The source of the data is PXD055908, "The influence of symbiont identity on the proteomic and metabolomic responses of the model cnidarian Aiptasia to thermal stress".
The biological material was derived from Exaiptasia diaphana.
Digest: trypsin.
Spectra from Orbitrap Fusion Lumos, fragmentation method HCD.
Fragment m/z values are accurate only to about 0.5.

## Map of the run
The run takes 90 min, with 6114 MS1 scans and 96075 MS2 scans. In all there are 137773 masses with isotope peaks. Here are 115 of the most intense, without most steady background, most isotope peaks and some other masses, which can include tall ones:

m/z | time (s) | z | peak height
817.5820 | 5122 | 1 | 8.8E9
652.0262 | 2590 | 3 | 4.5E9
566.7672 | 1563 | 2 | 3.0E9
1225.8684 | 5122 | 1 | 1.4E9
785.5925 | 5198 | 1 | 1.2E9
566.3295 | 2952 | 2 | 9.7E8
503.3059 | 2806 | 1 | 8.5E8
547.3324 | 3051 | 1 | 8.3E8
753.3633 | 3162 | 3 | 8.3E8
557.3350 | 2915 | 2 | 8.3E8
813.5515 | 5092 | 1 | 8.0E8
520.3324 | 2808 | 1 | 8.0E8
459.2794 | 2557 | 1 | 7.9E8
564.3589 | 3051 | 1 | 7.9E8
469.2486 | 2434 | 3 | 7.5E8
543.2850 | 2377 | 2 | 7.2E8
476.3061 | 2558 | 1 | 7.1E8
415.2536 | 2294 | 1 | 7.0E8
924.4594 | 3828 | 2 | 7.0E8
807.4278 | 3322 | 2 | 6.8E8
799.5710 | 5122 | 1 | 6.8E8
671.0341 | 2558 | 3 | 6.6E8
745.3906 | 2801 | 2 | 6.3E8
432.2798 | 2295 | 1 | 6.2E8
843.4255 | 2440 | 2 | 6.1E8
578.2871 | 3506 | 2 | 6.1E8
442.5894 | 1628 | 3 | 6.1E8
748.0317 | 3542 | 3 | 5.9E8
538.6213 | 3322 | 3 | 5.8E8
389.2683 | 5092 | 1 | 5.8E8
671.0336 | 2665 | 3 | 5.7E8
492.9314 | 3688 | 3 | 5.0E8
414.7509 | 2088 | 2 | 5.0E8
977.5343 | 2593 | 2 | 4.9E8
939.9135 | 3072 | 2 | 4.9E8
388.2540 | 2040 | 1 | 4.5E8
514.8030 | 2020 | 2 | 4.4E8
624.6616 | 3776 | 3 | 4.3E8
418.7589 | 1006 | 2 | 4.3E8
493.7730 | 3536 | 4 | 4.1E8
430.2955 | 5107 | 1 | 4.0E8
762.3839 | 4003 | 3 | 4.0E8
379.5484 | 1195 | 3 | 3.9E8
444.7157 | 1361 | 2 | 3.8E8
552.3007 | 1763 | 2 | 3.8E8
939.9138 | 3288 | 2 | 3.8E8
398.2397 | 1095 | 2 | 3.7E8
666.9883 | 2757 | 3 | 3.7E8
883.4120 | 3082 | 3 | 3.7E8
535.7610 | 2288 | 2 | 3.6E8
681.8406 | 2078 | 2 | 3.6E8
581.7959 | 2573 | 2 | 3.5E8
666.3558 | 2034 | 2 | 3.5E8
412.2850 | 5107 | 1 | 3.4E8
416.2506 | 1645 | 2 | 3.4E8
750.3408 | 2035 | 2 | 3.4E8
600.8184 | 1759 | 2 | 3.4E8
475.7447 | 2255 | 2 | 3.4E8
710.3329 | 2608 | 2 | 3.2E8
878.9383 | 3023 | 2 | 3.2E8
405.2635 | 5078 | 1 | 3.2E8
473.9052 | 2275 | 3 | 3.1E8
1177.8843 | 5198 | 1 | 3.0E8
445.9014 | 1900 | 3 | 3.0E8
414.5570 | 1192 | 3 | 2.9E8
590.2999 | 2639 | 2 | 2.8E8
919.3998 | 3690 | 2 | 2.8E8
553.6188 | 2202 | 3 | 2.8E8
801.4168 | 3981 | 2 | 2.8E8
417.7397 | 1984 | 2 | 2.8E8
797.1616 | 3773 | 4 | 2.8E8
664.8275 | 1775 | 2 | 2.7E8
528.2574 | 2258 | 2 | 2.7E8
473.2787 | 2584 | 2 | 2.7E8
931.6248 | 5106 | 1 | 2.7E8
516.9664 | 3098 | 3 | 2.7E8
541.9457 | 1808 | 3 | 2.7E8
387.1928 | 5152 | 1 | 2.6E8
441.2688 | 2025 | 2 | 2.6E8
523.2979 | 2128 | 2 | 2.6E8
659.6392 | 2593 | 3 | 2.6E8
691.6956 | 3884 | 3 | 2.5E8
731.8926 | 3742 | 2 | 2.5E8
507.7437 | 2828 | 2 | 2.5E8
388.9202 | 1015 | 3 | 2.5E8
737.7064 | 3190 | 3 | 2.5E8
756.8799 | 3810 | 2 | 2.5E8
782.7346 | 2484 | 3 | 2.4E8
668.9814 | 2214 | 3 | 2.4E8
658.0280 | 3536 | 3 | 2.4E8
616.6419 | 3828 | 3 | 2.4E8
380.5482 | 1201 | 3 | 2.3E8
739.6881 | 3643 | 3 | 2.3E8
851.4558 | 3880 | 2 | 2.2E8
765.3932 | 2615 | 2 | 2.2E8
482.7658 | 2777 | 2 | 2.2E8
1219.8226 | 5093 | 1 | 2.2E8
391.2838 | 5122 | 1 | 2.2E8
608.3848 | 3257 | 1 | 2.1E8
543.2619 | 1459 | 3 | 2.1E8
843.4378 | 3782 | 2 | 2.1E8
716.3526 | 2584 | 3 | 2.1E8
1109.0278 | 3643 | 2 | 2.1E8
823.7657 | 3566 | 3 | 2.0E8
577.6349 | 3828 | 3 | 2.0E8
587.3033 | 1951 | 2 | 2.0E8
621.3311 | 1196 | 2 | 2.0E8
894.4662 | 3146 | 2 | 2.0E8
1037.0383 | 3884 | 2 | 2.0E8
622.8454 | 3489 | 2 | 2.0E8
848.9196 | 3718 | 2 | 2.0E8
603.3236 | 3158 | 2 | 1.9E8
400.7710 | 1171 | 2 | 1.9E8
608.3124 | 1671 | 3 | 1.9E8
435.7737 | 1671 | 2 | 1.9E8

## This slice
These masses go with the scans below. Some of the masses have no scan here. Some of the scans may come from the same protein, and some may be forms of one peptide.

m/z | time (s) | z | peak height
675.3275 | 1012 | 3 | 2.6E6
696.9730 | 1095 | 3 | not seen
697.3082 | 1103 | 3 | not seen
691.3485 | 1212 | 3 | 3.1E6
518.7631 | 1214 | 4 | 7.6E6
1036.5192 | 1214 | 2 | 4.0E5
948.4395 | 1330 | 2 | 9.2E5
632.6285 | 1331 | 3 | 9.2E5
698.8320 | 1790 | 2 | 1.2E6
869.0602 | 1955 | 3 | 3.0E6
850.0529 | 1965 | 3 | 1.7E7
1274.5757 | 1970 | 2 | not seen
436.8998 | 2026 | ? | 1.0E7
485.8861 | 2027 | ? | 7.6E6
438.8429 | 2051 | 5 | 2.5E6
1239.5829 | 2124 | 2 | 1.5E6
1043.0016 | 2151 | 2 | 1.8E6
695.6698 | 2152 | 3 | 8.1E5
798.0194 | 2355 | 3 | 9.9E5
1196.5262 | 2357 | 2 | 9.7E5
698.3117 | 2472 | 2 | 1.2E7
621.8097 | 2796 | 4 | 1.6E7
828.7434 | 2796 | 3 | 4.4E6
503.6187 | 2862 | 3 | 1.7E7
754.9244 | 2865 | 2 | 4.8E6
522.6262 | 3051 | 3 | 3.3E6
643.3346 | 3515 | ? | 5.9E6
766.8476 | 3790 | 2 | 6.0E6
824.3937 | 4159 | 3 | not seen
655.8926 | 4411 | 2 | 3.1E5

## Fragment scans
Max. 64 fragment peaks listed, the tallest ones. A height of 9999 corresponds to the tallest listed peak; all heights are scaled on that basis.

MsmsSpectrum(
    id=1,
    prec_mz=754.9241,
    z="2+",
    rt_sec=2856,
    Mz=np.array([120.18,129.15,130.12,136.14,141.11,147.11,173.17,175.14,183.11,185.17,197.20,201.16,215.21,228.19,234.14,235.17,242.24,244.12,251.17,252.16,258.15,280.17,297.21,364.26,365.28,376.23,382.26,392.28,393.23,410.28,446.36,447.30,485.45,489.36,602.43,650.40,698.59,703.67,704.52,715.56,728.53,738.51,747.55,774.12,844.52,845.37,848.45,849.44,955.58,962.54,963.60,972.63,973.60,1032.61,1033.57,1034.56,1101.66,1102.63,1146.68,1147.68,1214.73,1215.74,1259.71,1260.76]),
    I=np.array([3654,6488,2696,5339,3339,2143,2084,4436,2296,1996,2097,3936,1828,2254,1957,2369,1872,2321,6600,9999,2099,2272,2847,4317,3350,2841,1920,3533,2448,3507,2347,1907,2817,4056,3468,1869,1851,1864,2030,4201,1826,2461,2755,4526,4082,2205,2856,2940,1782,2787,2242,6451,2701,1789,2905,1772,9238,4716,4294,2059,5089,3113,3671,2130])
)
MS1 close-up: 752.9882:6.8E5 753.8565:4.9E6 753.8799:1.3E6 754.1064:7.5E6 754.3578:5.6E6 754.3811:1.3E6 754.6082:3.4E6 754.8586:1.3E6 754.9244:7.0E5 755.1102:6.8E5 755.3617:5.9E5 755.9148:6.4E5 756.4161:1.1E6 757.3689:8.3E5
Likeliest peptide: LHLLAIGTEDGTLR
P(correct): 90%
Alternative assignments: none found
Source protein: Lethal giant larvae (A0A913X5K3)
Annotation: 175.14 = y1 | 446.36 = y4 | 848.45 = y8 | 1032.61 = y10 | 698.59 = y13++ | 251.17 = b2 | 364.26 = b3 | 410.28 = b8++

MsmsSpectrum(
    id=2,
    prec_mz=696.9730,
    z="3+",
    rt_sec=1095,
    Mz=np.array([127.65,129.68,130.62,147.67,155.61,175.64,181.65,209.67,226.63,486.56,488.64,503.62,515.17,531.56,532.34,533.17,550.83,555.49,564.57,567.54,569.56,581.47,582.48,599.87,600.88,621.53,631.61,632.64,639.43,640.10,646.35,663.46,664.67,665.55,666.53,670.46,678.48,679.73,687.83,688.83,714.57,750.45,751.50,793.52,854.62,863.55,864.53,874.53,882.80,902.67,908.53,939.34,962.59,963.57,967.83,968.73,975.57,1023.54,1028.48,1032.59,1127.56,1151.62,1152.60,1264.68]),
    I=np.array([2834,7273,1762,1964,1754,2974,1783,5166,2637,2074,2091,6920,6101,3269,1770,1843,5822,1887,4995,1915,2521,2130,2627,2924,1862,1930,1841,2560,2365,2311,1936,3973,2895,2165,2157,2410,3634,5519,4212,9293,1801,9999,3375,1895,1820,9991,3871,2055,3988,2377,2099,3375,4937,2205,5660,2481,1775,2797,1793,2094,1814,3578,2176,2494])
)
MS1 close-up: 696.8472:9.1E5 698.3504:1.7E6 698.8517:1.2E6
Likeliest peptide: AHGC(cam)EDKDDVVLSC(cam)PSGSR
P(correct): 99%
Alternative assignments: none found
Source protein: SUEL-type lectin domain-containing protein (A0A913Y8W3)
Annotation: 663.46 = y6 | 750.45 = y7 | 863.55 = y8 | 962.59 = y9 | 531.56 = y10++ | 1028.48 = b9 | 515.17 = b9++ | 1127.56 = b10 | 564.57 = b10++ | 646.35 = y6-NH3 or y12++ | 670.46 = b12++ or b6 | 751.50 = y7 13C | 864.53 = y8 13C | 963.57 = y9 13C

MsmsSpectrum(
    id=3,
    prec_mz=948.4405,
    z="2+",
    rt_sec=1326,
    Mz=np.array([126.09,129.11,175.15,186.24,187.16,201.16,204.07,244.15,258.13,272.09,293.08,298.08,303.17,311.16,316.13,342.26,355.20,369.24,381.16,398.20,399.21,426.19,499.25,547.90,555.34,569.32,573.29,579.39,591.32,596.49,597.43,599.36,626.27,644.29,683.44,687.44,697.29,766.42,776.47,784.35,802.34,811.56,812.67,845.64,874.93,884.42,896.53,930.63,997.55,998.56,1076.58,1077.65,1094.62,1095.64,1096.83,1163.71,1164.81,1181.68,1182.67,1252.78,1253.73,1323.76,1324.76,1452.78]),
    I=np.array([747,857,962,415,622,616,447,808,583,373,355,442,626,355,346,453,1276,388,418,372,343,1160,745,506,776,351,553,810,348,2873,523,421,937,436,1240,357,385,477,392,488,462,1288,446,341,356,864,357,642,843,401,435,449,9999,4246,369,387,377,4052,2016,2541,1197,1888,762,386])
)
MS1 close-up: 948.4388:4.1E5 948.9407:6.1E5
Likeliest peptide: EGEGAEAASPGEQSPPVQR
P(correct): 99%
Alternative assignments: none found
Source protein: Lethal giant larvae (A0A913X5K3)
Annotation: 175.15 = y1 | 303.17 = y2 | 596.49 = y5 | 683.44 = y6 | 811.56 = y7 | 997.55 = y9 | 1094.62 = y10 | 547.90 = y10++ | 1181.68 = y11 | 591.32 = y11++ | 1252.78 = y12 | 1323.76 = y13 | 1452.78 = y14 | 187.16 = b2 | 316.13 = b3 | 573.29 = b6 | 644.29 = b7 | 802.34 = b9 | 579.39 = y5-NH3 | 1076.58 = y10-H2O | 1077.65 = y10-NH3 | 1163.71 = y11-H2O | 298.08 = b3-H2O | 355.20 = b4-H2O | 426.19 = b5-H2O | 555.34 = b6-H2O | 626.27 = b7-H2O | 697.29 = b8-H2O | 784.35 = b9-H2O | 687.44 = a8 | 597.43 = y5 13C | 812.67 = y7 13C | 998.56 = y9 13C | 1095.64 = y10 13C | 1182.67 = y11 13C | 1253.73 = y12 13C | 1324.76 = y13 13C

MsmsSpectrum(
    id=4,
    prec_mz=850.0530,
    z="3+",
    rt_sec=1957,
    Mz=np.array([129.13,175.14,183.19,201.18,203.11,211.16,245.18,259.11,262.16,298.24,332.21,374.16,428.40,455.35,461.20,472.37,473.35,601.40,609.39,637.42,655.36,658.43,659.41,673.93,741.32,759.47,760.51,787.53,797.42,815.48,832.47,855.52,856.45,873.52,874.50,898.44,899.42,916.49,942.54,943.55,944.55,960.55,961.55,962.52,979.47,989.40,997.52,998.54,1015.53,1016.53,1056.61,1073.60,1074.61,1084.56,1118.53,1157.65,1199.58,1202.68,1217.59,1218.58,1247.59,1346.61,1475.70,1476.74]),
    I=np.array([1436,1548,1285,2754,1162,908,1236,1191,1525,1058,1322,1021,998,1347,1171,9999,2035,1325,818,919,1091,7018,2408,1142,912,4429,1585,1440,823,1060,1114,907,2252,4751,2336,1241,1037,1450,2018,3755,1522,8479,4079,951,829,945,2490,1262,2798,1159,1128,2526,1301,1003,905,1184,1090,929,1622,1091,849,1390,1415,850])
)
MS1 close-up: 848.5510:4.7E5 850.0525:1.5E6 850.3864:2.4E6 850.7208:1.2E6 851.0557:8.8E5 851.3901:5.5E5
Likeliest peptide: EVSTTHC(cam)TVSDEELSNTGEPISR
P(correct): 99%
Alternative assignments: none found
Source protein: Lethal giant larvae (A0A913X5K3)
Annotation: 175.14 = y1 | 262.16 = y2 | 472.37 = y4 | 601.40 = y5 | 658.43 = y6 | 759.47 = y7 | 873.52 = y8 | 960.55 = y9 | 1073.60 = y10 | 1202.68 = y11 | 655.36 = b6 | 815.48 = b7 | 916.49 = b8 | 1015.53 = b9 | 1217.59 = b11 | 609.39 = b11++ | 1346.61 = b12 | 673.93 = b12++ | 1475.70 = b13 | 245.18 = y2-NH3 | 455.35 = y4-NH3 | 855.52 = y8-H2O | 856.45 = y8-NH3 | 942.54 = y9-H2O | 943.55 = y9-NH3 | 1056.61 = y10-NH3 | 211.16 = b2-H2O | 298.24 = b3-H2O | 637.42 = b6-H2O | 797.42 = b7-H2O | 898.44 = b8-H2O | 997.52 = b9-H2O | 1084.56 = b10-H2O | 1199.58 = b11-H2O | 201.18 = a2 | 473.35 = y4 13C | 659.41 = y6 13C | 760.51 = y7 13C | 874.50 = y8 13C | 944.55 = y9-NH3 13C | 961.55 = y9 13C | 998.54 = b9-H2O 13C | 1016.53 = b9 13C | 1218.58 = b11 13C | 1476.74 = b13 13C

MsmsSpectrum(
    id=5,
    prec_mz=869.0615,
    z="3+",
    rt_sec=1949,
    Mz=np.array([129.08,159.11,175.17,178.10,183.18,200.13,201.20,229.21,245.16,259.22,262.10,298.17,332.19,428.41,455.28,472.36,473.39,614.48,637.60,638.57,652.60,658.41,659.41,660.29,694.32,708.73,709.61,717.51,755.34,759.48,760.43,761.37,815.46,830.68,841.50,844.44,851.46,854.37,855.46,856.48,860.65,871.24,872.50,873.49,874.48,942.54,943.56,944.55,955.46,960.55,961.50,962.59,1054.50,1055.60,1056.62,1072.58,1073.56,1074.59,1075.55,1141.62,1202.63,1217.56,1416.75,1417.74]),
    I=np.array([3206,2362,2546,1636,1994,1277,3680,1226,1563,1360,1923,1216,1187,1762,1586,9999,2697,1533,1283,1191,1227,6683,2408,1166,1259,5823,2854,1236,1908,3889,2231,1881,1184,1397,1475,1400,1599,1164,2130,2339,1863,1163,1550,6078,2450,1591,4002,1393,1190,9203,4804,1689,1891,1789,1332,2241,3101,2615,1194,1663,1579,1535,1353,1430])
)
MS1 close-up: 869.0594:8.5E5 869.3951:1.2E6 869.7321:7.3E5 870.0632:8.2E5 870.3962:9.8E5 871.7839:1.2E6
Against scan 4, this peptide measures about 57.03 Da heavier. Recurring here: scan 4's y2, y4, y6, y7, y8, y9, y10 and y11. Shifted by that mass: that scan's b7 to 872.50, b9 to 1072.58.
Likeliest peptide: EVSTTH(cam)C(cam)TVSDEELSNTGEPISR
P(correct): 70%
Alternative assignments: none found
Source protein: Lethal giant larvae (A0A913X5K3), if the peptide is right
Annotation: 175.17 = y1 | 262.10 = y2 | 472.36 = y4 | 658.41 = y6 | 759.48 = y7 | 873.49 = y8 | 960.55 = y9 | 1073.56 = y10 | 1202.63 = y11 | 229.21 = b2 | 872.50 = b7 | 1072.58 = b9 | 245.16 = y2-NH3 | 455.28 = y4-NH3 | 855.46 = y8-H2O | 856.48 = y8-NH3 | 942.54 = y9-H2O | 298.17 = b3-H2O | 694.32 = b6-H2O | 854.37 = b7-H2O | 955.46 = b8-H2O | 1054.50 = b9-H2O | 1141.62 = b10-H2O | 201.20 = a2 | 844.44 = a7 | 473.39 = y4 13C | 659.41 = y6 13C | 760.43 = y7 13C | 874.48 = y8 13C | 961.50 = y9 13C | 1074.59 = y10 13C

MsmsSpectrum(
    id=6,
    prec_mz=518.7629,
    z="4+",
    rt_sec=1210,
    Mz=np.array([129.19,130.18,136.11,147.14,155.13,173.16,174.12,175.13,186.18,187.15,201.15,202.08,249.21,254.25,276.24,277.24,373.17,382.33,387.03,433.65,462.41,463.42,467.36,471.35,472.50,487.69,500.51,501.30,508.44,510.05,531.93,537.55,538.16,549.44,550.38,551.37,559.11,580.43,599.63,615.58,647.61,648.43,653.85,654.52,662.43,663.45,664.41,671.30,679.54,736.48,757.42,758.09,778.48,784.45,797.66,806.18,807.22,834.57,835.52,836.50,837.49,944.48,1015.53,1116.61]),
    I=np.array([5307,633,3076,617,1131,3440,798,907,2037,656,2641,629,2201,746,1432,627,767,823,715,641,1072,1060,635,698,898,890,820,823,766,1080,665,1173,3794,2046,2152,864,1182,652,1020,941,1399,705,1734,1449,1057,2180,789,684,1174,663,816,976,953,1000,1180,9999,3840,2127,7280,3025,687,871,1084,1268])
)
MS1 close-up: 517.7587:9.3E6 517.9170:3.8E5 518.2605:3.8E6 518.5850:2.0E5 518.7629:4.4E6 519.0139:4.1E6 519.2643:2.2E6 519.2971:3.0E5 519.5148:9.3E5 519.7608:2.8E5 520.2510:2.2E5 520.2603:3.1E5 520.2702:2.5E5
Likeliest peptide: IYGKPGVQLTAC(cam)HQNETR
P(correct): 99%
Alternative assignments: none found
Source protein: Lethal giant larvae (A0A913X5K3)
Annotation: 175.13 = y1 | 276.24 = y2 | 647.61 = y5 | 784.45 = y6 | 944.48 = y7 | 1015.53 = y8 | 508.44 = y8++ | 1116.61 = y9 | 559.11 = y9++ | 373.17 = y9+++ | 615.58 = y10++ | 679.54 = y11++ | 757.42 = y13++ | 806.18 = y14++ | 580.43 = y15+++ | 653.85 = y17+++ | 462.41 = b4 | 834.57 = b15++ | 501.30 = y4-H2O | 249.21 = a2 | 136.11 = Y immonium | 648.43 = y5 13C

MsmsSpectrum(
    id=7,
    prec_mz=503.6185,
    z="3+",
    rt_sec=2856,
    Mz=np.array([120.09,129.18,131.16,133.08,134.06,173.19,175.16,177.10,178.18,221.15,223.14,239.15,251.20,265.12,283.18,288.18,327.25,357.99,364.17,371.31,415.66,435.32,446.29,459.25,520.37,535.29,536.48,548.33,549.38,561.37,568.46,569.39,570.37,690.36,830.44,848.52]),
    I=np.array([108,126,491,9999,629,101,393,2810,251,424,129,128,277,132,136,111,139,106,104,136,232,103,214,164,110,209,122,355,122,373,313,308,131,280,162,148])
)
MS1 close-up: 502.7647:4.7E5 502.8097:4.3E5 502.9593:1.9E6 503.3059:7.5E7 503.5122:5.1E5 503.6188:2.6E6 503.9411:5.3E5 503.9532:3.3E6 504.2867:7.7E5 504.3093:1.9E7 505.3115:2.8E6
Same neutral mass as scan 1, at another charge and at about the same time. Recurring here: that scan's b2, y1 and y4.
Likeliest peptide: LHLLAIGTEDGTLR
P(correct): 90%
Alternative assignments: none found
Source protein: Lethal giant larvae (A0A913X5K3)
Annotation: 175.16 = y1 | 446.29 = y4 | 561.37 = y5 | 690.36 = y6 | 251.20 = b2 | 548.33 = b5 | 415.66 = y8-H2O++ | 549.38 = b5 13C

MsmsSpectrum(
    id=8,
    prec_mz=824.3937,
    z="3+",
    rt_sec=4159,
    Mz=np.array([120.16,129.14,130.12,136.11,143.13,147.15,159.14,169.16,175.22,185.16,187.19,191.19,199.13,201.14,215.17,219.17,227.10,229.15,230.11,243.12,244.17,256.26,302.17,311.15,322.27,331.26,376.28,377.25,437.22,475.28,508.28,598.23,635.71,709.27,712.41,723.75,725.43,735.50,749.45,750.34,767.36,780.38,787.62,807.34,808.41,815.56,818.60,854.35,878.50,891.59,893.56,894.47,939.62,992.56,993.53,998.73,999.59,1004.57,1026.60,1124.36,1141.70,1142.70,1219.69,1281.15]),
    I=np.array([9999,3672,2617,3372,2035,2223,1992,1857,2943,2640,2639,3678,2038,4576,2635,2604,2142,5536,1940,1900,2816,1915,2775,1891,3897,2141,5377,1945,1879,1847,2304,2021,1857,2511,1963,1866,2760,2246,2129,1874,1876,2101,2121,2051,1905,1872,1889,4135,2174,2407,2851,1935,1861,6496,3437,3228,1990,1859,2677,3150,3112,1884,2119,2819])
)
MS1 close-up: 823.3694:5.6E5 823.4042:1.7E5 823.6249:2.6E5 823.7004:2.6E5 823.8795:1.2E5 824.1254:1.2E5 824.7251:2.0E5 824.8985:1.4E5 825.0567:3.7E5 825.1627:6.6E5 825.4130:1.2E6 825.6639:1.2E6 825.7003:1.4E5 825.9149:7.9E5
Likeliest peptide: DLFVPASSAC(cam)TSEINEQLADFR with an M+1 precursor
P(correct): 99%
Alternative assignments: none found
Source protein: Rho guanine nucleotide exchange factor 11 (A0A913Y1B6)
Annotation: 175.22 = y1 | 322.27 = y2 | 437.22 = y3 | 219.17 = y3++ | 508.28 = y4 | 749.45 = y6 | 878.50 = y7 | 992.56 = y8 | 998.73 = y18++ | 229.15 = b2 | 376.28 = b3 | 475.28 = b4 | 201.14 = a2 | 120.16 = F immonium | 377.25 = b3 13C | 993.53 = y8 13C

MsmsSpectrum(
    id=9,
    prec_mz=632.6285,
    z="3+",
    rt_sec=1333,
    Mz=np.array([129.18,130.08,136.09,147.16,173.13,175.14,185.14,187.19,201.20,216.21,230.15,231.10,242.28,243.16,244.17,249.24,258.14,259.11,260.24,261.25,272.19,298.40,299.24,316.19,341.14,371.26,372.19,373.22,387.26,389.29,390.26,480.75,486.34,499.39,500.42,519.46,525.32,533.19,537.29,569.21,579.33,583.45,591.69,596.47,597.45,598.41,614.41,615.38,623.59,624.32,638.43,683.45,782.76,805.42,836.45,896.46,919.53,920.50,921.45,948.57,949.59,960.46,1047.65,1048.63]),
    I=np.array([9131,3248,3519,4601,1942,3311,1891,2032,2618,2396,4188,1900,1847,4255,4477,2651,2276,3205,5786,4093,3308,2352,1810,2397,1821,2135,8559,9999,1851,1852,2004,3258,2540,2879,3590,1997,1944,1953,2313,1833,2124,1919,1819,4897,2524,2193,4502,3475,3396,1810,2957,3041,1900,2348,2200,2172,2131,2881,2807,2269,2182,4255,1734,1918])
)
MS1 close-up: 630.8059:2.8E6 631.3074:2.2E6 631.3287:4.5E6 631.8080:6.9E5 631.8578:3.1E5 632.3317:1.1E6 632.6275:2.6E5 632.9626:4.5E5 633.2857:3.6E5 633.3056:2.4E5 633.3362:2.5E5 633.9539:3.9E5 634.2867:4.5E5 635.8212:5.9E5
Same neutral mass as scan 3, at another charge and at about the same time. Recurring here: scan 3's b2, b3, y1, y5, y6 and y11++.
Likeliest peptide: EGEGAEAASPGEQSPPVQR
P(correct): 99%
Alternative assignments: none found
Source protein: Lethal giant larvae (A0A913X5K3)
Annotation: 175.14 = y1 | 499.39 = y4 | 596.47 = y5 | 683.45 = y6 | 591.69 = y11++ | 187.19 = b2 | 316.19 = b3 | 373.22 = b4 | 597.45 = y5 13C

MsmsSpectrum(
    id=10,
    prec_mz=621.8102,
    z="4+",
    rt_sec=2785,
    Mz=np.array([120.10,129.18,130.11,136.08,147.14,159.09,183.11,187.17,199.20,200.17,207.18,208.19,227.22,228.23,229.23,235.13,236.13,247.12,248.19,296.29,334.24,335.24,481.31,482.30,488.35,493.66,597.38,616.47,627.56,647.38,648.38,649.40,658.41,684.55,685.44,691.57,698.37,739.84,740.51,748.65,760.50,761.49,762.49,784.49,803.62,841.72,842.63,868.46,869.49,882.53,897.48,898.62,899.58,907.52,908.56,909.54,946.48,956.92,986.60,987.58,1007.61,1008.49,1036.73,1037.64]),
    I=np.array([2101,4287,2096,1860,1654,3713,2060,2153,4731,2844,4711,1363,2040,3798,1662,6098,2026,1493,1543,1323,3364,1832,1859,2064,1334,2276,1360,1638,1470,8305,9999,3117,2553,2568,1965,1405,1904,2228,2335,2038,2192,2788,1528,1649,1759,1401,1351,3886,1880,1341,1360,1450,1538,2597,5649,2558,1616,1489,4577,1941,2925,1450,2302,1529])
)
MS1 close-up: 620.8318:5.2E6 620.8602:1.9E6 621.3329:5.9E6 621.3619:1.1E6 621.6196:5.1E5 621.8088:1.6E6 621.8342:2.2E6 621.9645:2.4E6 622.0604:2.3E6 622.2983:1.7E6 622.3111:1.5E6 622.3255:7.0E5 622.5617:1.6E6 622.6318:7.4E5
Likeliest peptide: IISVC(cam)DDGEQNSIHLWEVNKK
P(correct): 99%
Alternative assignments: none found
Source protein: Lethal giant larvae (A0A913X5K3)
Annotation: 147.14 = y1 | 488.35 = y4 | 627.56 = y10++ | 684.55 = y11++ | 748.65 = y12++ | 956.92 = y16++ | 1036.73 = y17++ | 691.57 = y17+++ | 227.22 = b2 | 207.18 = b4++ | 616.47 = b11++ | 129.18 = y1-H2O | 296.29 = b3-H2O | 199.20 = a2 | 841.72 = y14++ or b15++ | 159.09 = W immonium

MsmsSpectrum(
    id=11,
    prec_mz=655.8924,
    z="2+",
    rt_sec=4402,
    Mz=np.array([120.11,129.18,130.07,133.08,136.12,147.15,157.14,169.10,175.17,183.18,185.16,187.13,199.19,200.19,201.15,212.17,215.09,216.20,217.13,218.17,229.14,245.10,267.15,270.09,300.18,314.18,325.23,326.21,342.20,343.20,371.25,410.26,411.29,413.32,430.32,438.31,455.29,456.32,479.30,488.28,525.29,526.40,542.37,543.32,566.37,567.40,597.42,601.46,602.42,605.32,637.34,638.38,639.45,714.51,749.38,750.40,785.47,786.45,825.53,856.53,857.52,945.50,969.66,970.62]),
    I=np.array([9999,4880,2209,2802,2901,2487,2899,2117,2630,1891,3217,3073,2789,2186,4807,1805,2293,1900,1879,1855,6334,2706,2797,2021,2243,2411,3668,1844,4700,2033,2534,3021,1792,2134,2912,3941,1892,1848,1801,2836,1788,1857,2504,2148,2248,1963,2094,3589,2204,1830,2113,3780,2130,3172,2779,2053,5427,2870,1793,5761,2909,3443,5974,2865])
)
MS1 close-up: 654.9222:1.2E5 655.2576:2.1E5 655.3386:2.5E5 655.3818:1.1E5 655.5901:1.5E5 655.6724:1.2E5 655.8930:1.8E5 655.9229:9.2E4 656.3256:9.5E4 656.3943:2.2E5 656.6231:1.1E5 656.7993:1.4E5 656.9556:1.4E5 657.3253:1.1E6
Likeliest peptide: DLILAAILQANR
P(correct): 99%
Alternative assignments: none found
Source protein: Rho guanine nucleotide exchange factor 11 (A0A913Y1B6)
Annotation: 175.17 = y1 | 488.28 = y4 | 601.46 = y5 | 714.51 = y6 | 785.47 = y7 | 856.53 = y8 | 969.66 = y9 | 229.14 = b2 | 342.20 = b3 | 455.29 = b4 | 526.40 = b5 | 597.42 = b6 | 157.14 = y1-H2O | 201.15 = a2 | 314.18 = a3 | 786.45 = y7 13C | 857.52 = y8 13C | 970.62 = y9 13C

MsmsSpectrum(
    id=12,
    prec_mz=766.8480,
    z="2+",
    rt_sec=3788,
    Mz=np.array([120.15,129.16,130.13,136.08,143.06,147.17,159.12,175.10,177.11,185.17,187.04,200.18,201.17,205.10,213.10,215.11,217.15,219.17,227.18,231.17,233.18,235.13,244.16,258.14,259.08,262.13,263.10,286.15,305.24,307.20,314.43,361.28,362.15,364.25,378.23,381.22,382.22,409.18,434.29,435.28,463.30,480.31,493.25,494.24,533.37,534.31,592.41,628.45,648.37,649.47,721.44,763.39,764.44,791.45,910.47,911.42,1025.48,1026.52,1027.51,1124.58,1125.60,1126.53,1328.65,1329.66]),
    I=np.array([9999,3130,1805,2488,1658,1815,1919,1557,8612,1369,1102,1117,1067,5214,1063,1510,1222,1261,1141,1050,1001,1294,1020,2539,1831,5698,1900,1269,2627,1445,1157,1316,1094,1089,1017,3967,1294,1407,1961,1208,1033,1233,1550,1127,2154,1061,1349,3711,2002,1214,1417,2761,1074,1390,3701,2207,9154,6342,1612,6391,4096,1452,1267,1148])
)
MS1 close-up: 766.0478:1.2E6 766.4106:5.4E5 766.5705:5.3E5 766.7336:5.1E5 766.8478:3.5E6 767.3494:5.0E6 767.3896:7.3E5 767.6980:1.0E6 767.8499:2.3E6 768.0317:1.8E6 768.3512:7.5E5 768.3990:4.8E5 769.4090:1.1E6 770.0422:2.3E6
Likeliest peptide: GFGFVDFDDVESAK
P(correct): 99%
Alternative assignments: none found
Source protein: RRM domain-containing protein (A0A913X9E5)
Annotation: 147.17 = y1 | 305.24 = y3 | 434.29 = y4 | 533.37 = y5 | 648.37 = y6 | 763.39 = y7 | 910.47 = y8 | 1025.48 = y9 | 1124.58 = y10 | 1328.65 = y12 | 205.10 = b2 | 262.13 = b3 | 409.18 = b4 | 129.16 = y1-H2O | 200.18 = y2-H2O | 187.04 = b2-H2O | 244.16 = b3-H2O | 177.11 = a2 | 381.22 = a4 | 480.31 = a5 | 120.15 = F immonium | 764.44 = y7 13C | 911.42 = y8 13C | 1026.52 = y9 13C | 1125.60 = y10 13C | 1329.66 = y12 13C

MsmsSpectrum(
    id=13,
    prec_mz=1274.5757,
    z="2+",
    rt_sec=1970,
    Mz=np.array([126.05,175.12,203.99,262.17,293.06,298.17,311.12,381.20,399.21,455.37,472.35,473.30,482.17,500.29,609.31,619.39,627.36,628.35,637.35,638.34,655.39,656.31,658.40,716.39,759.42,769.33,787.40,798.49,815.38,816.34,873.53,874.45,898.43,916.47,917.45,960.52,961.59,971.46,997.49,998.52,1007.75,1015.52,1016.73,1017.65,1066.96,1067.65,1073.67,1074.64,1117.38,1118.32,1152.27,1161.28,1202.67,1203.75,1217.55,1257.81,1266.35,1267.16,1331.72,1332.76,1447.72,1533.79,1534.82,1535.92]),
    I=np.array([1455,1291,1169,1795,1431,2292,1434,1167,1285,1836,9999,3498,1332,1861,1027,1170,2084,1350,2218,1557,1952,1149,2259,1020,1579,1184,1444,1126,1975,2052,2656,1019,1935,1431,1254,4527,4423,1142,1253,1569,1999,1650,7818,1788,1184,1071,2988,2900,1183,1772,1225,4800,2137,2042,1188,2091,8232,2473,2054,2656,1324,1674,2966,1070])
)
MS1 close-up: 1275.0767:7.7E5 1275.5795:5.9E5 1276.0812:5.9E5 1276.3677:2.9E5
Same neutral mass as scan 4, at another charge and at about the same time. Shared peaks include that scan's y2, y4, y6, y7, y8, y9, y10 and y11.
Likeliest peptide: EVSTTHC(cam)TVSDEELSNTGEPISR
P(correct): 99%
Alternative assignments: none found
Source protein: Lethal giant larvae (A0A913X5K3)
Annotation: 175.12 = y1 | 262.17 = y2 | 472.35 = y4 | 658.40 = y6 | 759.42 = y7 | 873.53 = y8 | 960.52 = y9 | 1073.67 = y10 | 1202.67 = y11 | 1331.72 = y12 | 1533.79 = y14 | 655.39 = b6 | 815.38 = b7 | 916.47 = b8 | 1015.52 = b9 | 1217.55 = b11 | 609.31 = b11++ | 455.37 = y4-NH3 | 298.17 = b3-H2O | 399.21 = b4-H2O | 500.29 = b5-H2O | 637.35 = b6-H2O | 898.43 = b8-H2O | 997.49 = b9-H2O | 627.36 = a6 | 787.40 = a7 | 473.30 = y4 13C | 874.45 = y8 13C | 1203.75 = y11 13C

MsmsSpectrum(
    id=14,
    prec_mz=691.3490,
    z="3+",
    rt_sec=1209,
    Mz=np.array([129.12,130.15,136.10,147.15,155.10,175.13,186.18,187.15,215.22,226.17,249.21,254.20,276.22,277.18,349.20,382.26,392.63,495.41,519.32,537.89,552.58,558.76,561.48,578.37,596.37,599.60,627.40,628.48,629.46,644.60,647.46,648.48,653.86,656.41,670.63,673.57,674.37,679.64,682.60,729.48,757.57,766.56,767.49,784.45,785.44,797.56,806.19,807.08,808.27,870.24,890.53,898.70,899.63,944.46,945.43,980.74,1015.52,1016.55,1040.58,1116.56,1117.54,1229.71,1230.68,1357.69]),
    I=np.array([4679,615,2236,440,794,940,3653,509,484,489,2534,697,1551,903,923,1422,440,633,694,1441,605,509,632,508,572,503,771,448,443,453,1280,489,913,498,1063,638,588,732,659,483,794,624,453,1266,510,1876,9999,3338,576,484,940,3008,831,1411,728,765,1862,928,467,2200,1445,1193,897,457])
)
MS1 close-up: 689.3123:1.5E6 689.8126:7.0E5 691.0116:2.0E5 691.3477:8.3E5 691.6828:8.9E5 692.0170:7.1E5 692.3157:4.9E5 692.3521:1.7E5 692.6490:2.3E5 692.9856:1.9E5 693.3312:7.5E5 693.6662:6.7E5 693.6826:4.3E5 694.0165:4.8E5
The same neutral mass as scan 6, in a different charge state and at about the same time. Shared peaks include scan 6's y7, y8, y9, y9++, y11++, y13++, y14++ and y17+++.
Likeliest peptide: IYGKPGVQLTAC(cam)HQNETR
P(correct): 99%
Alternative assignments: none found
Source protein: Lethal giant larvae (A0A913X5K3)
Annotation: 175.13 = y1 | 276.22 = y2 | 519.32 = y4 | 647.46 = y5 | 784.45 = y6 | 944.46 = y7 | 1015.52 = y8 | 1116.56 = y9 | 558.76 = y9++ | 1229.71 = y10 | 1357.69 = y11 | 679.64 = y11++ | 757.57 = y13++ | 806.19 = y14++ | 537.89 = y14+++ | 870.24 = y15++ | 898.70 = y16++ | 653.86 = y17+++ | 249.21 = a2 | 136.10 = Y immonium | 648.48 = y5 13C | 785.44 = y6 13C | 945.43 = y7 13C | 1016.55 = y8 13C | 1117.54 = y9 13C | 1230.68 = y10 13C

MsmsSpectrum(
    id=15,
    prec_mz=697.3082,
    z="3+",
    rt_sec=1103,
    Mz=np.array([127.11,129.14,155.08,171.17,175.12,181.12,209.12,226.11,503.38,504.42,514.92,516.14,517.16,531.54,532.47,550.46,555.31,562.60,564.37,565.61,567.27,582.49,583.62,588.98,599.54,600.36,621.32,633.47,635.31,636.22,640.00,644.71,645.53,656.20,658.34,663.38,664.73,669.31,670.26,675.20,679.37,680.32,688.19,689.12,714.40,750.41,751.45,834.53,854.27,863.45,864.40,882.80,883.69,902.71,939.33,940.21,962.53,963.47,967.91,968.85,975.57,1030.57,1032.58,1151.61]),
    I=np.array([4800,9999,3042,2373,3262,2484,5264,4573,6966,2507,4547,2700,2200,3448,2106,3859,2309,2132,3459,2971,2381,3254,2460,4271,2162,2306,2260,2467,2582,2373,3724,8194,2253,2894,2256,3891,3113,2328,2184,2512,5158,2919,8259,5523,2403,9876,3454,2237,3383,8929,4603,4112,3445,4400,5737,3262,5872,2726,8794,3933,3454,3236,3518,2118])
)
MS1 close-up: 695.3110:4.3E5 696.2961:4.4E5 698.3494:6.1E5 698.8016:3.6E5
Likeliest peptide: AHGC(cam)EDKDDVVLSC(cam)PSGSR with an M+1 precursor
P(correct): 99%
Alternative assignments: none found
Source protein: SUEL-type lectin domain-containing protein (A0A913Y8W3)
Annotation: 175.12 = y1 | 503.38 = y5 | 663.38 = y6 | 750.41 = y7 | 863.45 = y8 | 962.53 = y9 | 531.54 = y10++ | 588.98 = y11++ | 209.12 = b2 | 555.31 = b5 | 514.92 = b9++ | 564.37 = b10++ | 181.12 = a2 | 504.42 = y5 13C | 751.45 = y7 13C | 864.40 = y8 13C | 963.47 = y9 13C

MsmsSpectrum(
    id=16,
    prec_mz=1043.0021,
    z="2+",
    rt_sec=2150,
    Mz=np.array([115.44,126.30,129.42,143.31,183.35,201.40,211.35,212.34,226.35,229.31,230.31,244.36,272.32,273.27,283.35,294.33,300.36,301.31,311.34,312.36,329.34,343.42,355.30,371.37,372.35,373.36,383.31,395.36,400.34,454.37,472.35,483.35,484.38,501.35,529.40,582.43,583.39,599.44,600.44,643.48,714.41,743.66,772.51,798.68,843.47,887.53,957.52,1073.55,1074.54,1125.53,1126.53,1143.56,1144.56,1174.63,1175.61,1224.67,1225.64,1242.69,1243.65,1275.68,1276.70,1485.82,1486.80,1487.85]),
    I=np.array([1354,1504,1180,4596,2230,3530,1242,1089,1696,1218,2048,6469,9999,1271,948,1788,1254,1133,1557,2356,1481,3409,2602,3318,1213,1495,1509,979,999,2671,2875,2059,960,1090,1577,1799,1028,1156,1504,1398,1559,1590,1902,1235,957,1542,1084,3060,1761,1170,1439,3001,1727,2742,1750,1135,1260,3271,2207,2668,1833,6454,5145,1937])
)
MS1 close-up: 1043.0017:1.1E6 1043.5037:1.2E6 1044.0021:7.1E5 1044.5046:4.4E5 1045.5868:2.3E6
Likeliest peptide: AAEVTQPLTTGEDENGEVPK
P(correct): 98%
Alternative assignments: none found
Source protein: b(0,+)-type amino acid transporter 1 (A0A913XJG3)
Annotation: 244.36 = y2 | 343.42 = y3 | 529.40 = y5 | 643.48 = y6 | 772.51 = y7 | 887.53 = y8 | 1073.55 = y10 | 1174.63 = y11 | 1275.68 = y12 | 1485.82 = y14 | 743.66 = y14++ | 143.31 = b2 | 272.32 = b3 | 371.37 = b4 | 600.44 = b6 | 226.35 = y2-H2O | 582.43 = b6-H2O | 454.37 = b5-H2O or y4-H2O | 472.35 = b5 or y4 | 372.35 = b4 13C | 1074.54 = y10 13C | 1175.61 = y11 13C | 1276.70 = y12 13C | 1486.80 = y14 13C

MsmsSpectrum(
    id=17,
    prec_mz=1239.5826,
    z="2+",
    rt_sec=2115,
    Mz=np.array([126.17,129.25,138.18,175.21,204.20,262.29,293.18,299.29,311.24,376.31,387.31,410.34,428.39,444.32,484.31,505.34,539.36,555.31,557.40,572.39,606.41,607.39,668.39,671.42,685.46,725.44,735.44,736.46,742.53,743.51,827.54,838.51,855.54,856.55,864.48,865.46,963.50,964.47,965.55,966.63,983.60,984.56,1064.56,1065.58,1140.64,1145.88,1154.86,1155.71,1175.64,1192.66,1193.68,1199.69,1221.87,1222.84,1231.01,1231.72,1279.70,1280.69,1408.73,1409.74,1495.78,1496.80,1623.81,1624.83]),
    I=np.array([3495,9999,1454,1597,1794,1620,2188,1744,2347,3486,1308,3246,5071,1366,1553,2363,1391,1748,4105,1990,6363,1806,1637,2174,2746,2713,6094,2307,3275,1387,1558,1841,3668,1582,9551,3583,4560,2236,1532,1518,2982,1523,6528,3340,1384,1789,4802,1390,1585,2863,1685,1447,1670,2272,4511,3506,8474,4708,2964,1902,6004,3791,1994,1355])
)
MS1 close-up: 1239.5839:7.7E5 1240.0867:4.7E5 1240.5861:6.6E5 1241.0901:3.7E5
Likeliest peptide: GIKEENALQSESQTVEETENSR
P(correct): 99%
Alternative assignments: none found
Source protein: Lethal giant larvae (A0A913X5K3)
Annotation: 175.21 = y1 | 262.29 = y2 | 376.31 = y3 | 505.34 = y4 | 606.41 = y5 | 735.44 = y6 | 864.48 = y7 | 963.50 = y8 | 1064.56 = y9 | 1192.66 = y10 | 1279.70 = y11 | 1408.73 = y12 | 1495.78 = y13 | 1623.81 = y14 | 1154.86 = y20++ | 299.29 = b3 | 428.39 = b4 | 557.40 = b5 | 671.42 = b6 | 742.53 = b7 | 855.54 = b8 | 983.60 = b9 | 1199.69 = b11 | 1175.64 = y10-NH3 | 1145.88 = y20-H2O++ | 410.34 = b4-H2O | 539.36 = b5-H2O | 725.44 = b7-NH3 | 838.51 = b8-NH3 | 827.54 = a8 | 1231.01 = prec-H2O++ | 607.39 = y5 13C | 736.46 = y6 13C | 743.51 = b7 13C | 856.55 = b8 13C | 865.46 = y7 13C | 964.47 = y8 13C | 984.56 = b9 13C | 1065.58 = y9 13C | 1193.68 = y10 13C | 1280.69 = y11 13C | 1409.74 = y12 13C | 1496.80 = y13 13C | 1624.83 = y14 13C

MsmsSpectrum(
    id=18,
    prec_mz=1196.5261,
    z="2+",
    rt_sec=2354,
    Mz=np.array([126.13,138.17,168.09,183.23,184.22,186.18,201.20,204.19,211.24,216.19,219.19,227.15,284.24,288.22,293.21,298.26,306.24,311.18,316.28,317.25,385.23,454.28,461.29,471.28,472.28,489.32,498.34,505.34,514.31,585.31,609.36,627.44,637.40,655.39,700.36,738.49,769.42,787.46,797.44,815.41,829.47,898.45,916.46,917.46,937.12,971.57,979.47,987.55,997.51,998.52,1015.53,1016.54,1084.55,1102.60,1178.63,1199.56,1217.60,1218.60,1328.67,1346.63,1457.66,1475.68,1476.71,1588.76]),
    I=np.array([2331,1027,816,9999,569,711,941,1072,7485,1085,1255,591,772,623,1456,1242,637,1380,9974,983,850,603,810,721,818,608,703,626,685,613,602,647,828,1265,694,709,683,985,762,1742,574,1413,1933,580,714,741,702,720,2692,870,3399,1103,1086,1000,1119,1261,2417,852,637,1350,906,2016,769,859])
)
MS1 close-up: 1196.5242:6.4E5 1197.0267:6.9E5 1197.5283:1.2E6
Relative to scan 13, the neutral mass is about 156.10 Da lighter. The peaks in common include that scan's b6, b7, b8, b9, b11 and b11++. Moved by the same mass: that scan's y4 to 316.28 (y3 here).
Likeliest peptide: EVSTTHC(cam)TVSDEELSNTGEPIS
P(correct): 99%
Alternative assignments: none found
Source protein: Lethal giant larvae (A0A913X5K3)
Annotation: 219.19 = y2 | 316.28 = y3 | 655.39 = b6 | 815.41 = b7 | 916.46 = b8 | 1015.53 = b9 | 1102.60 = b10 | 1217.60 = b11 | 609.36 = b11++ | 1346.63 = b12 | 1475.68 = b13 | 738.49 = b13++ | 1588.76 = b14 | 585.31 = y6-H2O | 700.36 = y7-NH3 | 979.47 = y18-H2O++ | 211.24 = b2-H2O | 637.40 = b6-H2O | 797.44 = b7-H2O | 898.45 = b8-H2O | 997.51 = b9-H2O | 1084.55 = b10-H2O | 1199.56 = b11-H2O | 1328.67 = b12-H2O | 1457.66 = b13-H2O | 288.22 = a3 | 627.44 = a6 | 987.55 = a9 | 201.20 = a2 or y2-H2O | 298.26 = b3-H2O or y3-H2O | 787.46 = a7 or y8-NH3 | 998.52 = b9-H2O 13C | 1016.54 = b9 13C | 1218.60 = b11 13C

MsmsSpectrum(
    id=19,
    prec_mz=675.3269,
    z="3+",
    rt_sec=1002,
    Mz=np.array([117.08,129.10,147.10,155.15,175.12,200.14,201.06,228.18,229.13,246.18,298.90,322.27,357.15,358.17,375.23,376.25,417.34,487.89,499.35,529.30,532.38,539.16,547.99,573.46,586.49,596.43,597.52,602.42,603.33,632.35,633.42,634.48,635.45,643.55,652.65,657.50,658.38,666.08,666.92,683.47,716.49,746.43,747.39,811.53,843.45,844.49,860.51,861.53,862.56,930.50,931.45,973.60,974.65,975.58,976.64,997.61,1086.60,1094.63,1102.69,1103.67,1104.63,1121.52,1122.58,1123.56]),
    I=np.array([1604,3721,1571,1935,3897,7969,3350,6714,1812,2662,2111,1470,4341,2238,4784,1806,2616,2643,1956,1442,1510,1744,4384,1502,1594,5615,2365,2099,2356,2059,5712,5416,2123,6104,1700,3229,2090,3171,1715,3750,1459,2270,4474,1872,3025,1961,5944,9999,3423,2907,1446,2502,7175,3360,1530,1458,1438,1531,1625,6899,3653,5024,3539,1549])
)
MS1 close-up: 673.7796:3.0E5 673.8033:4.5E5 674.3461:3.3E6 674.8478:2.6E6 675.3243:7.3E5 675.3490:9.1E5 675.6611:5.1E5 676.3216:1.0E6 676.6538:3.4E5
Against scan 3, the neutral mass is about 128.09 Da heavier. Shared peaks include that scan's y1, y5, y6, y7, y9, y10 and y10++. Moved by the same mass: that scan's b9 to 930.50 (b10 here).
Likeliest peptide: KEGEGAEAASPGEQSPPVQR
P(correct): 99%
Alternative assignments: none found
Source protein: Lethal giant larvae (A0A913X5K3)
Annotation: 175.12 = y1 | 499.35 = y4 | 596.43 = y5 | 298.90 = y5++ | 683.47 = y6 | 811.53 = y7 | 997.61 = y9 | 1094.63 = y10 | 547.99 = y10++ | 843.45 = b9 | 930.50 = b10 | 861.53 = b18++ | 597.52 = y5 13C | 844.49 = b9 13C | 931.45 = b10 13C

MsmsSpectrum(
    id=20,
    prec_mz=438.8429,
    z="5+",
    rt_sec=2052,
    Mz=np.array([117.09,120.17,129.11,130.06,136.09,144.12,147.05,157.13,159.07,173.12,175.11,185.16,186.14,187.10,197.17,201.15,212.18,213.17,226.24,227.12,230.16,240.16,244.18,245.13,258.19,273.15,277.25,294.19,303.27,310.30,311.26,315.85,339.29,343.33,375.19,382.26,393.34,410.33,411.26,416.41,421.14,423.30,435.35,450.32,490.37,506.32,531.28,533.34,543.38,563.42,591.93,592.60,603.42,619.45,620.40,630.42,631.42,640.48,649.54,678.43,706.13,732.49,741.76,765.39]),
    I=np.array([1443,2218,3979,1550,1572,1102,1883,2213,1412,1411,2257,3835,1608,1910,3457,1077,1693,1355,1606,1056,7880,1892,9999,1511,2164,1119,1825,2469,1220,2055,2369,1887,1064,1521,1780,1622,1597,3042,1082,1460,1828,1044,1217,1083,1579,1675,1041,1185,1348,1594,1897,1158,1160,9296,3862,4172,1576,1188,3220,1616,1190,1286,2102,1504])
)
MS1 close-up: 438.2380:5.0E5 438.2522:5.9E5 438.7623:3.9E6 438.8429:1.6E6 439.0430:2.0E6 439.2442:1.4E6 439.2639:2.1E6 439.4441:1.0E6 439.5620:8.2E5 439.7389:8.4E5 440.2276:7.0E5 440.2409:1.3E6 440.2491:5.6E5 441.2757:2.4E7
Likeliest peptide: not identified

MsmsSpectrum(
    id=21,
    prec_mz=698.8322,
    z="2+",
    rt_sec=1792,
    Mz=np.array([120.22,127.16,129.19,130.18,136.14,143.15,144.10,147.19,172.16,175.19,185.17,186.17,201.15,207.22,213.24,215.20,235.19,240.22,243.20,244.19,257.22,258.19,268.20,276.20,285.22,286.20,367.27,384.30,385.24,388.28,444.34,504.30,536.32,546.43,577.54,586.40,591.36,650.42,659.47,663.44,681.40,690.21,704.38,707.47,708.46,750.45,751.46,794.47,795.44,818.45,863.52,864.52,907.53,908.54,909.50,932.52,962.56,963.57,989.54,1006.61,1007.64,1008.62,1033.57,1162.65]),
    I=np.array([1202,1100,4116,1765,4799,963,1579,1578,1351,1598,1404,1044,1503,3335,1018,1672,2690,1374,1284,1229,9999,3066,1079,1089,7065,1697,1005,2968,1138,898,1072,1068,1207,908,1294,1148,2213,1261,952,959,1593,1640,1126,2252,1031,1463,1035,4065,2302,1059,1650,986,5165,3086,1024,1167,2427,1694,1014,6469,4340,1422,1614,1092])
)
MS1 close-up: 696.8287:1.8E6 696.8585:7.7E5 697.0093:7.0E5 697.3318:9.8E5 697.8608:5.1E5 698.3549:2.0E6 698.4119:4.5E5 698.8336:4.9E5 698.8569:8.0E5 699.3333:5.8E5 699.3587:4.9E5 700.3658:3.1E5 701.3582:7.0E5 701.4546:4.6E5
Likeliest peptide: YAETNNLSDIEK
P(correct): 99%
Alternative assignments: none found
Source protein: Uncharacterized protein (A0A913XJ38)
Annotation: 147.19 = y1 | 276.20 = y2 | 504.30 = y4 | 591.36 = y5 | 704.38 = y6 | 818.45 = y7 | 932.52 = y8 | 1033.57 = y9 | 1162.65 = y10 | 235.19 = b2 | 129.19 = y1-H2O | 207.22 = a2 | 690.21 = prec-H2O++

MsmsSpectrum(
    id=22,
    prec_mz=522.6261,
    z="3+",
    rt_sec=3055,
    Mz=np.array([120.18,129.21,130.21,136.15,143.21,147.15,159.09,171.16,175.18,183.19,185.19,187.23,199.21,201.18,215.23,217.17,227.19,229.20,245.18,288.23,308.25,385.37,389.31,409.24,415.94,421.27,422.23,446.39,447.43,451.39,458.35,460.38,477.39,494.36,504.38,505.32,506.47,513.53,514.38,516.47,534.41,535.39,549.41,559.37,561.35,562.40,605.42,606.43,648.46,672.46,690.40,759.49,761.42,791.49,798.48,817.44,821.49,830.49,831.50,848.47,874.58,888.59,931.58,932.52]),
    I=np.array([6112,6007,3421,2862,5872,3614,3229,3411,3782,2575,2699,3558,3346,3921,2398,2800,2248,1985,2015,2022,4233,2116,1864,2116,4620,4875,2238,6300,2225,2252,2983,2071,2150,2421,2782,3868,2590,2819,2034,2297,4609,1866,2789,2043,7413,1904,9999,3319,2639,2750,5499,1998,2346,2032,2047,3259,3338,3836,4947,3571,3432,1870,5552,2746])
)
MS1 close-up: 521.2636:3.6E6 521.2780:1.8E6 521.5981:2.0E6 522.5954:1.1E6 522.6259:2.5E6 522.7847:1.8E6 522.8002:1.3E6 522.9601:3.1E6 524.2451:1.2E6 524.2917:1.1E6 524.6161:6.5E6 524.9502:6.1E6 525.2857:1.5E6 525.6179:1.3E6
Against scan 7, this peptide measures about 57.02 Da heavier. The peaks in common include that scan's y1, y4, y5 and y6. Shifted by that mass: that scan's b2 to 308.25, b5 to 605.42.
Likeliest peptide: (cam)-LHLLAIGTEDGTLR
P(correct): 85%
Alternative assignments: LH(cam)LLAIGTEDGTLR 5%
Same sequence; the site is what is uncertain.
Source protein: Lethal giant larvae (A0A913X5K3)
Annotation for the first candidate: 175.18 = y1 | 288.23 = y2 | 389.31 = y3 | 446.39 = y4 | 561.35 = y5 | 690.40 = y6 | 791.49 = y7 | 848.47 = y8 | 171.16 = b1 | 308.25 = b2 | 421.27 = b3 | 534.41 = b4 | 605.42 = b5 | 494.36 = b9-H2O++ | 143.21 = a1 | 447.43 = y4 13C | 535.39 = b4 13C | 562.40 = y5 13C | 606.43 = b5 13C

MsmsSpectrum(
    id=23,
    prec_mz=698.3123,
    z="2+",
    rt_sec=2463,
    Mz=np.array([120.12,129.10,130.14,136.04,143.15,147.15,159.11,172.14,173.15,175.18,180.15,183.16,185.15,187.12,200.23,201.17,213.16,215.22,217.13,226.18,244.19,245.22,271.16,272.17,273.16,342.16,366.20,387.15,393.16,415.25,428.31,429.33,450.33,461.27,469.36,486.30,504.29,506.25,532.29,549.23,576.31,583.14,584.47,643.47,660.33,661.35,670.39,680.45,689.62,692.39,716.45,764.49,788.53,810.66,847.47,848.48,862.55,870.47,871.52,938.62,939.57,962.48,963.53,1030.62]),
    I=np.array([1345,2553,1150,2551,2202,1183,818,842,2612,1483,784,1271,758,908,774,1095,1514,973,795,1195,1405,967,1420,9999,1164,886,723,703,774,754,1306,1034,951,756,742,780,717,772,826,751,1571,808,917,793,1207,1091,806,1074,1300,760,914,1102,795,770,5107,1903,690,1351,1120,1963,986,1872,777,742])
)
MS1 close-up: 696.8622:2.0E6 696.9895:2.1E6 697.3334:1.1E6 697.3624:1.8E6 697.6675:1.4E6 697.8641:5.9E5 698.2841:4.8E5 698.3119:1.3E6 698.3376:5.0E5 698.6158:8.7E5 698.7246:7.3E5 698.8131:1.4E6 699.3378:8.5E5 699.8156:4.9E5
Likeliest peptide: VGNYDPFTDDPR
P(correct): 85%
Alternative assignments: none found
Source protein: Lethal giant larvae (A0A913X5K3)
Annotation: 175.18 = y1 | 272.17 = y2 | 387.15 = y3 | 847.47 = y7 | 962.48 = y8 | 271.16 = b3 | 549.23 = b5 | 415.25 = y7-H2O++ | 532.29 = b5-NH3 | 129.10 = a2 | 689.62 = prec-H2O++ | 120.12 = F immonium | 136.04 = Y immonium | 848.48 = y7 13C | 963.53 = y8 13C

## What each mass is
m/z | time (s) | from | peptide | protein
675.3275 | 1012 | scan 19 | KEGEGAEAASPGEQSPPVQR | Lethal giant larvae (A0A913X5K3)
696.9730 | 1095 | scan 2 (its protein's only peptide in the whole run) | AHGC(cam)EDKDDVVLSC(cam)PSGSR | SUEL-type lectin domain-containing protein (A0A913Y8W3) (rests on one peptide)
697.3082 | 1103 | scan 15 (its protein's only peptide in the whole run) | AHGC(cam)EDKDDVVLSC(cam)PSGSR with an M+1 precursor | SUEL-type lectin domain-containing protein (A0A913Y8W3) (rests on one peptide)
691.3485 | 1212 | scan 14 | IYGKPGVQLTAC(cam)HQNETR | Lethal giant larvae (A0A913X5K3)
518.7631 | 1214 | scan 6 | IYGKPGVQLTAC(cam)HQNETR | Lethal giant larvae (A0A913X5K3)
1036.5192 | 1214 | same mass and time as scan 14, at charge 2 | IYGKPGVQLTAC(cam)HQNETR | Lethal giant larvae (A0A913X5K3)
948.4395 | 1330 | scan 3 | EGEGAEAASPGEQSPPVQR | Lethal giant larvae (A0A913X5K3)
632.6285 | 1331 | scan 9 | EGEGAEAASPGEQSPPVQR | Lethal giant larvae (A0A913X5K3)
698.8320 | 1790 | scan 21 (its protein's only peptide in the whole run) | YAETNNLSDIEK | Uncharacterized protein (A0A913XJ38) (rests on one peptide)
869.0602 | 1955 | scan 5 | EVSTTH(cam)C(cam)TVSDEELSNTGEPISR (uncertain) | Lethal giant larvae (A0A913X5K3), if the peptide is right
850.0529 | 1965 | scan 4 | EVSTTHC(cam)TVSDEELSNTGEPISR | Lethal giant larvae (A0A913X5K3)
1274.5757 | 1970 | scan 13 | EVSTTHC(cam)TVSDEELSNTGEPISR | Lethal giant larvae (A0A913X5K3)
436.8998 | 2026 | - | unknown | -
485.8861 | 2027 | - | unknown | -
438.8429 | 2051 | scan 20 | unknown | -
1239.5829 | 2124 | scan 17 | GIKEENALQSESQTVEETENSR | Lethal giant larvae (A0A913X5K3)
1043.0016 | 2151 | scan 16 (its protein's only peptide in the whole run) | AAEVTQPLTTGEDENGEVPK | b(0,+)-type amino acid transporter 1 (A0A913XJG3) (rests on one peptide)
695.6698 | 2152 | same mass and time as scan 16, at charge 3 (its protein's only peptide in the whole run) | AAEVTQPLTTGEDENGEVPK | b(0,+)-type amino acid transporter 1 (A0A913XJG3) (rests on one peptide)
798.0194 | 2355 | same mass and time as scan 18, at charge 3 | EVSTTHC(cam)TVSDEELSNTGEPIS | Lethal giant larvae (A0A913X5K3)
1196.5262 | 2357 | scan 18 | EVSTTHC(cam)TVSDEELSNTGEPIS | Lethal giant larvae (A0A913X5K3)
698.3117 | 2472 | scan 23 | VGNYDPFTDDPR | Lethal giant larvae (A0A913X5K3)
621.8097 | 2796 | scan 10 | IISVC(cam)DDGEQNSIHLWEVNKK | Lethal giant larvae (A0A913X5K3)
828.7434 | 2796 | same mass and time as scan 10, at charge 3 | IISVC(cam)DDGEQNSIHLWEVNKK | Lethal giant larvae (A0A913X5K3)
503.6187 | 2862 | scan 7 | LHLLAIGTEDGTLR | Lethal giant larvae (A0A913X5K3)
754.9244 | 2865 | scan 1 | LHLLAIGTEDGTLR | Lethal giant larvae (A0A913X5K3)
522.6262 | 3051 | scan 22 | (cam)-LHLLAIGTEDGTLR (site uncertain) | Lethal giant larvae (A0A913X5K3)
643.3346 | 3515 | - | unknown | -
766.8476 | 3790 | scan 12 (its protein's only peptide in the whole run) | GFGFVDFDDVESAK | RRM domain-containing protein (A0A913X9E5) (rests on one peptide)
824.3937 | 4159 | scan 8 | DLFVPASSAC(cam)TSEINEQLADFR with an M+1 precursor | Rho guanine nucleotide exchange factor 11 (A0A913Y1B6)
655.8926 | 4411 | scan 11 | DLILAAILQANR | Rho guanine nucleotide exchange factor 11 (A0A913Y1B6)

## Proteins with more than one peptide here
- Scans 1, 3, 4, 6, 7, 9, 10, 13, 14, 17, 18, 19, 22 and 23: 9 peptides of Lethal giant larvae (A0A913X5K3). These scans cover residues 49-80, 93-113, 484-495, 611-633, 664-683 and 1062-1083 of its 1181 residues. Scan 5 may belong here too.
- Scans 8 and 11: 2 peptides of Rho guanine nucleotide exchange factor 11 (A0A913Y1B6). These scans cover residues 521-542 and 1578-1589 of its 1792 residues.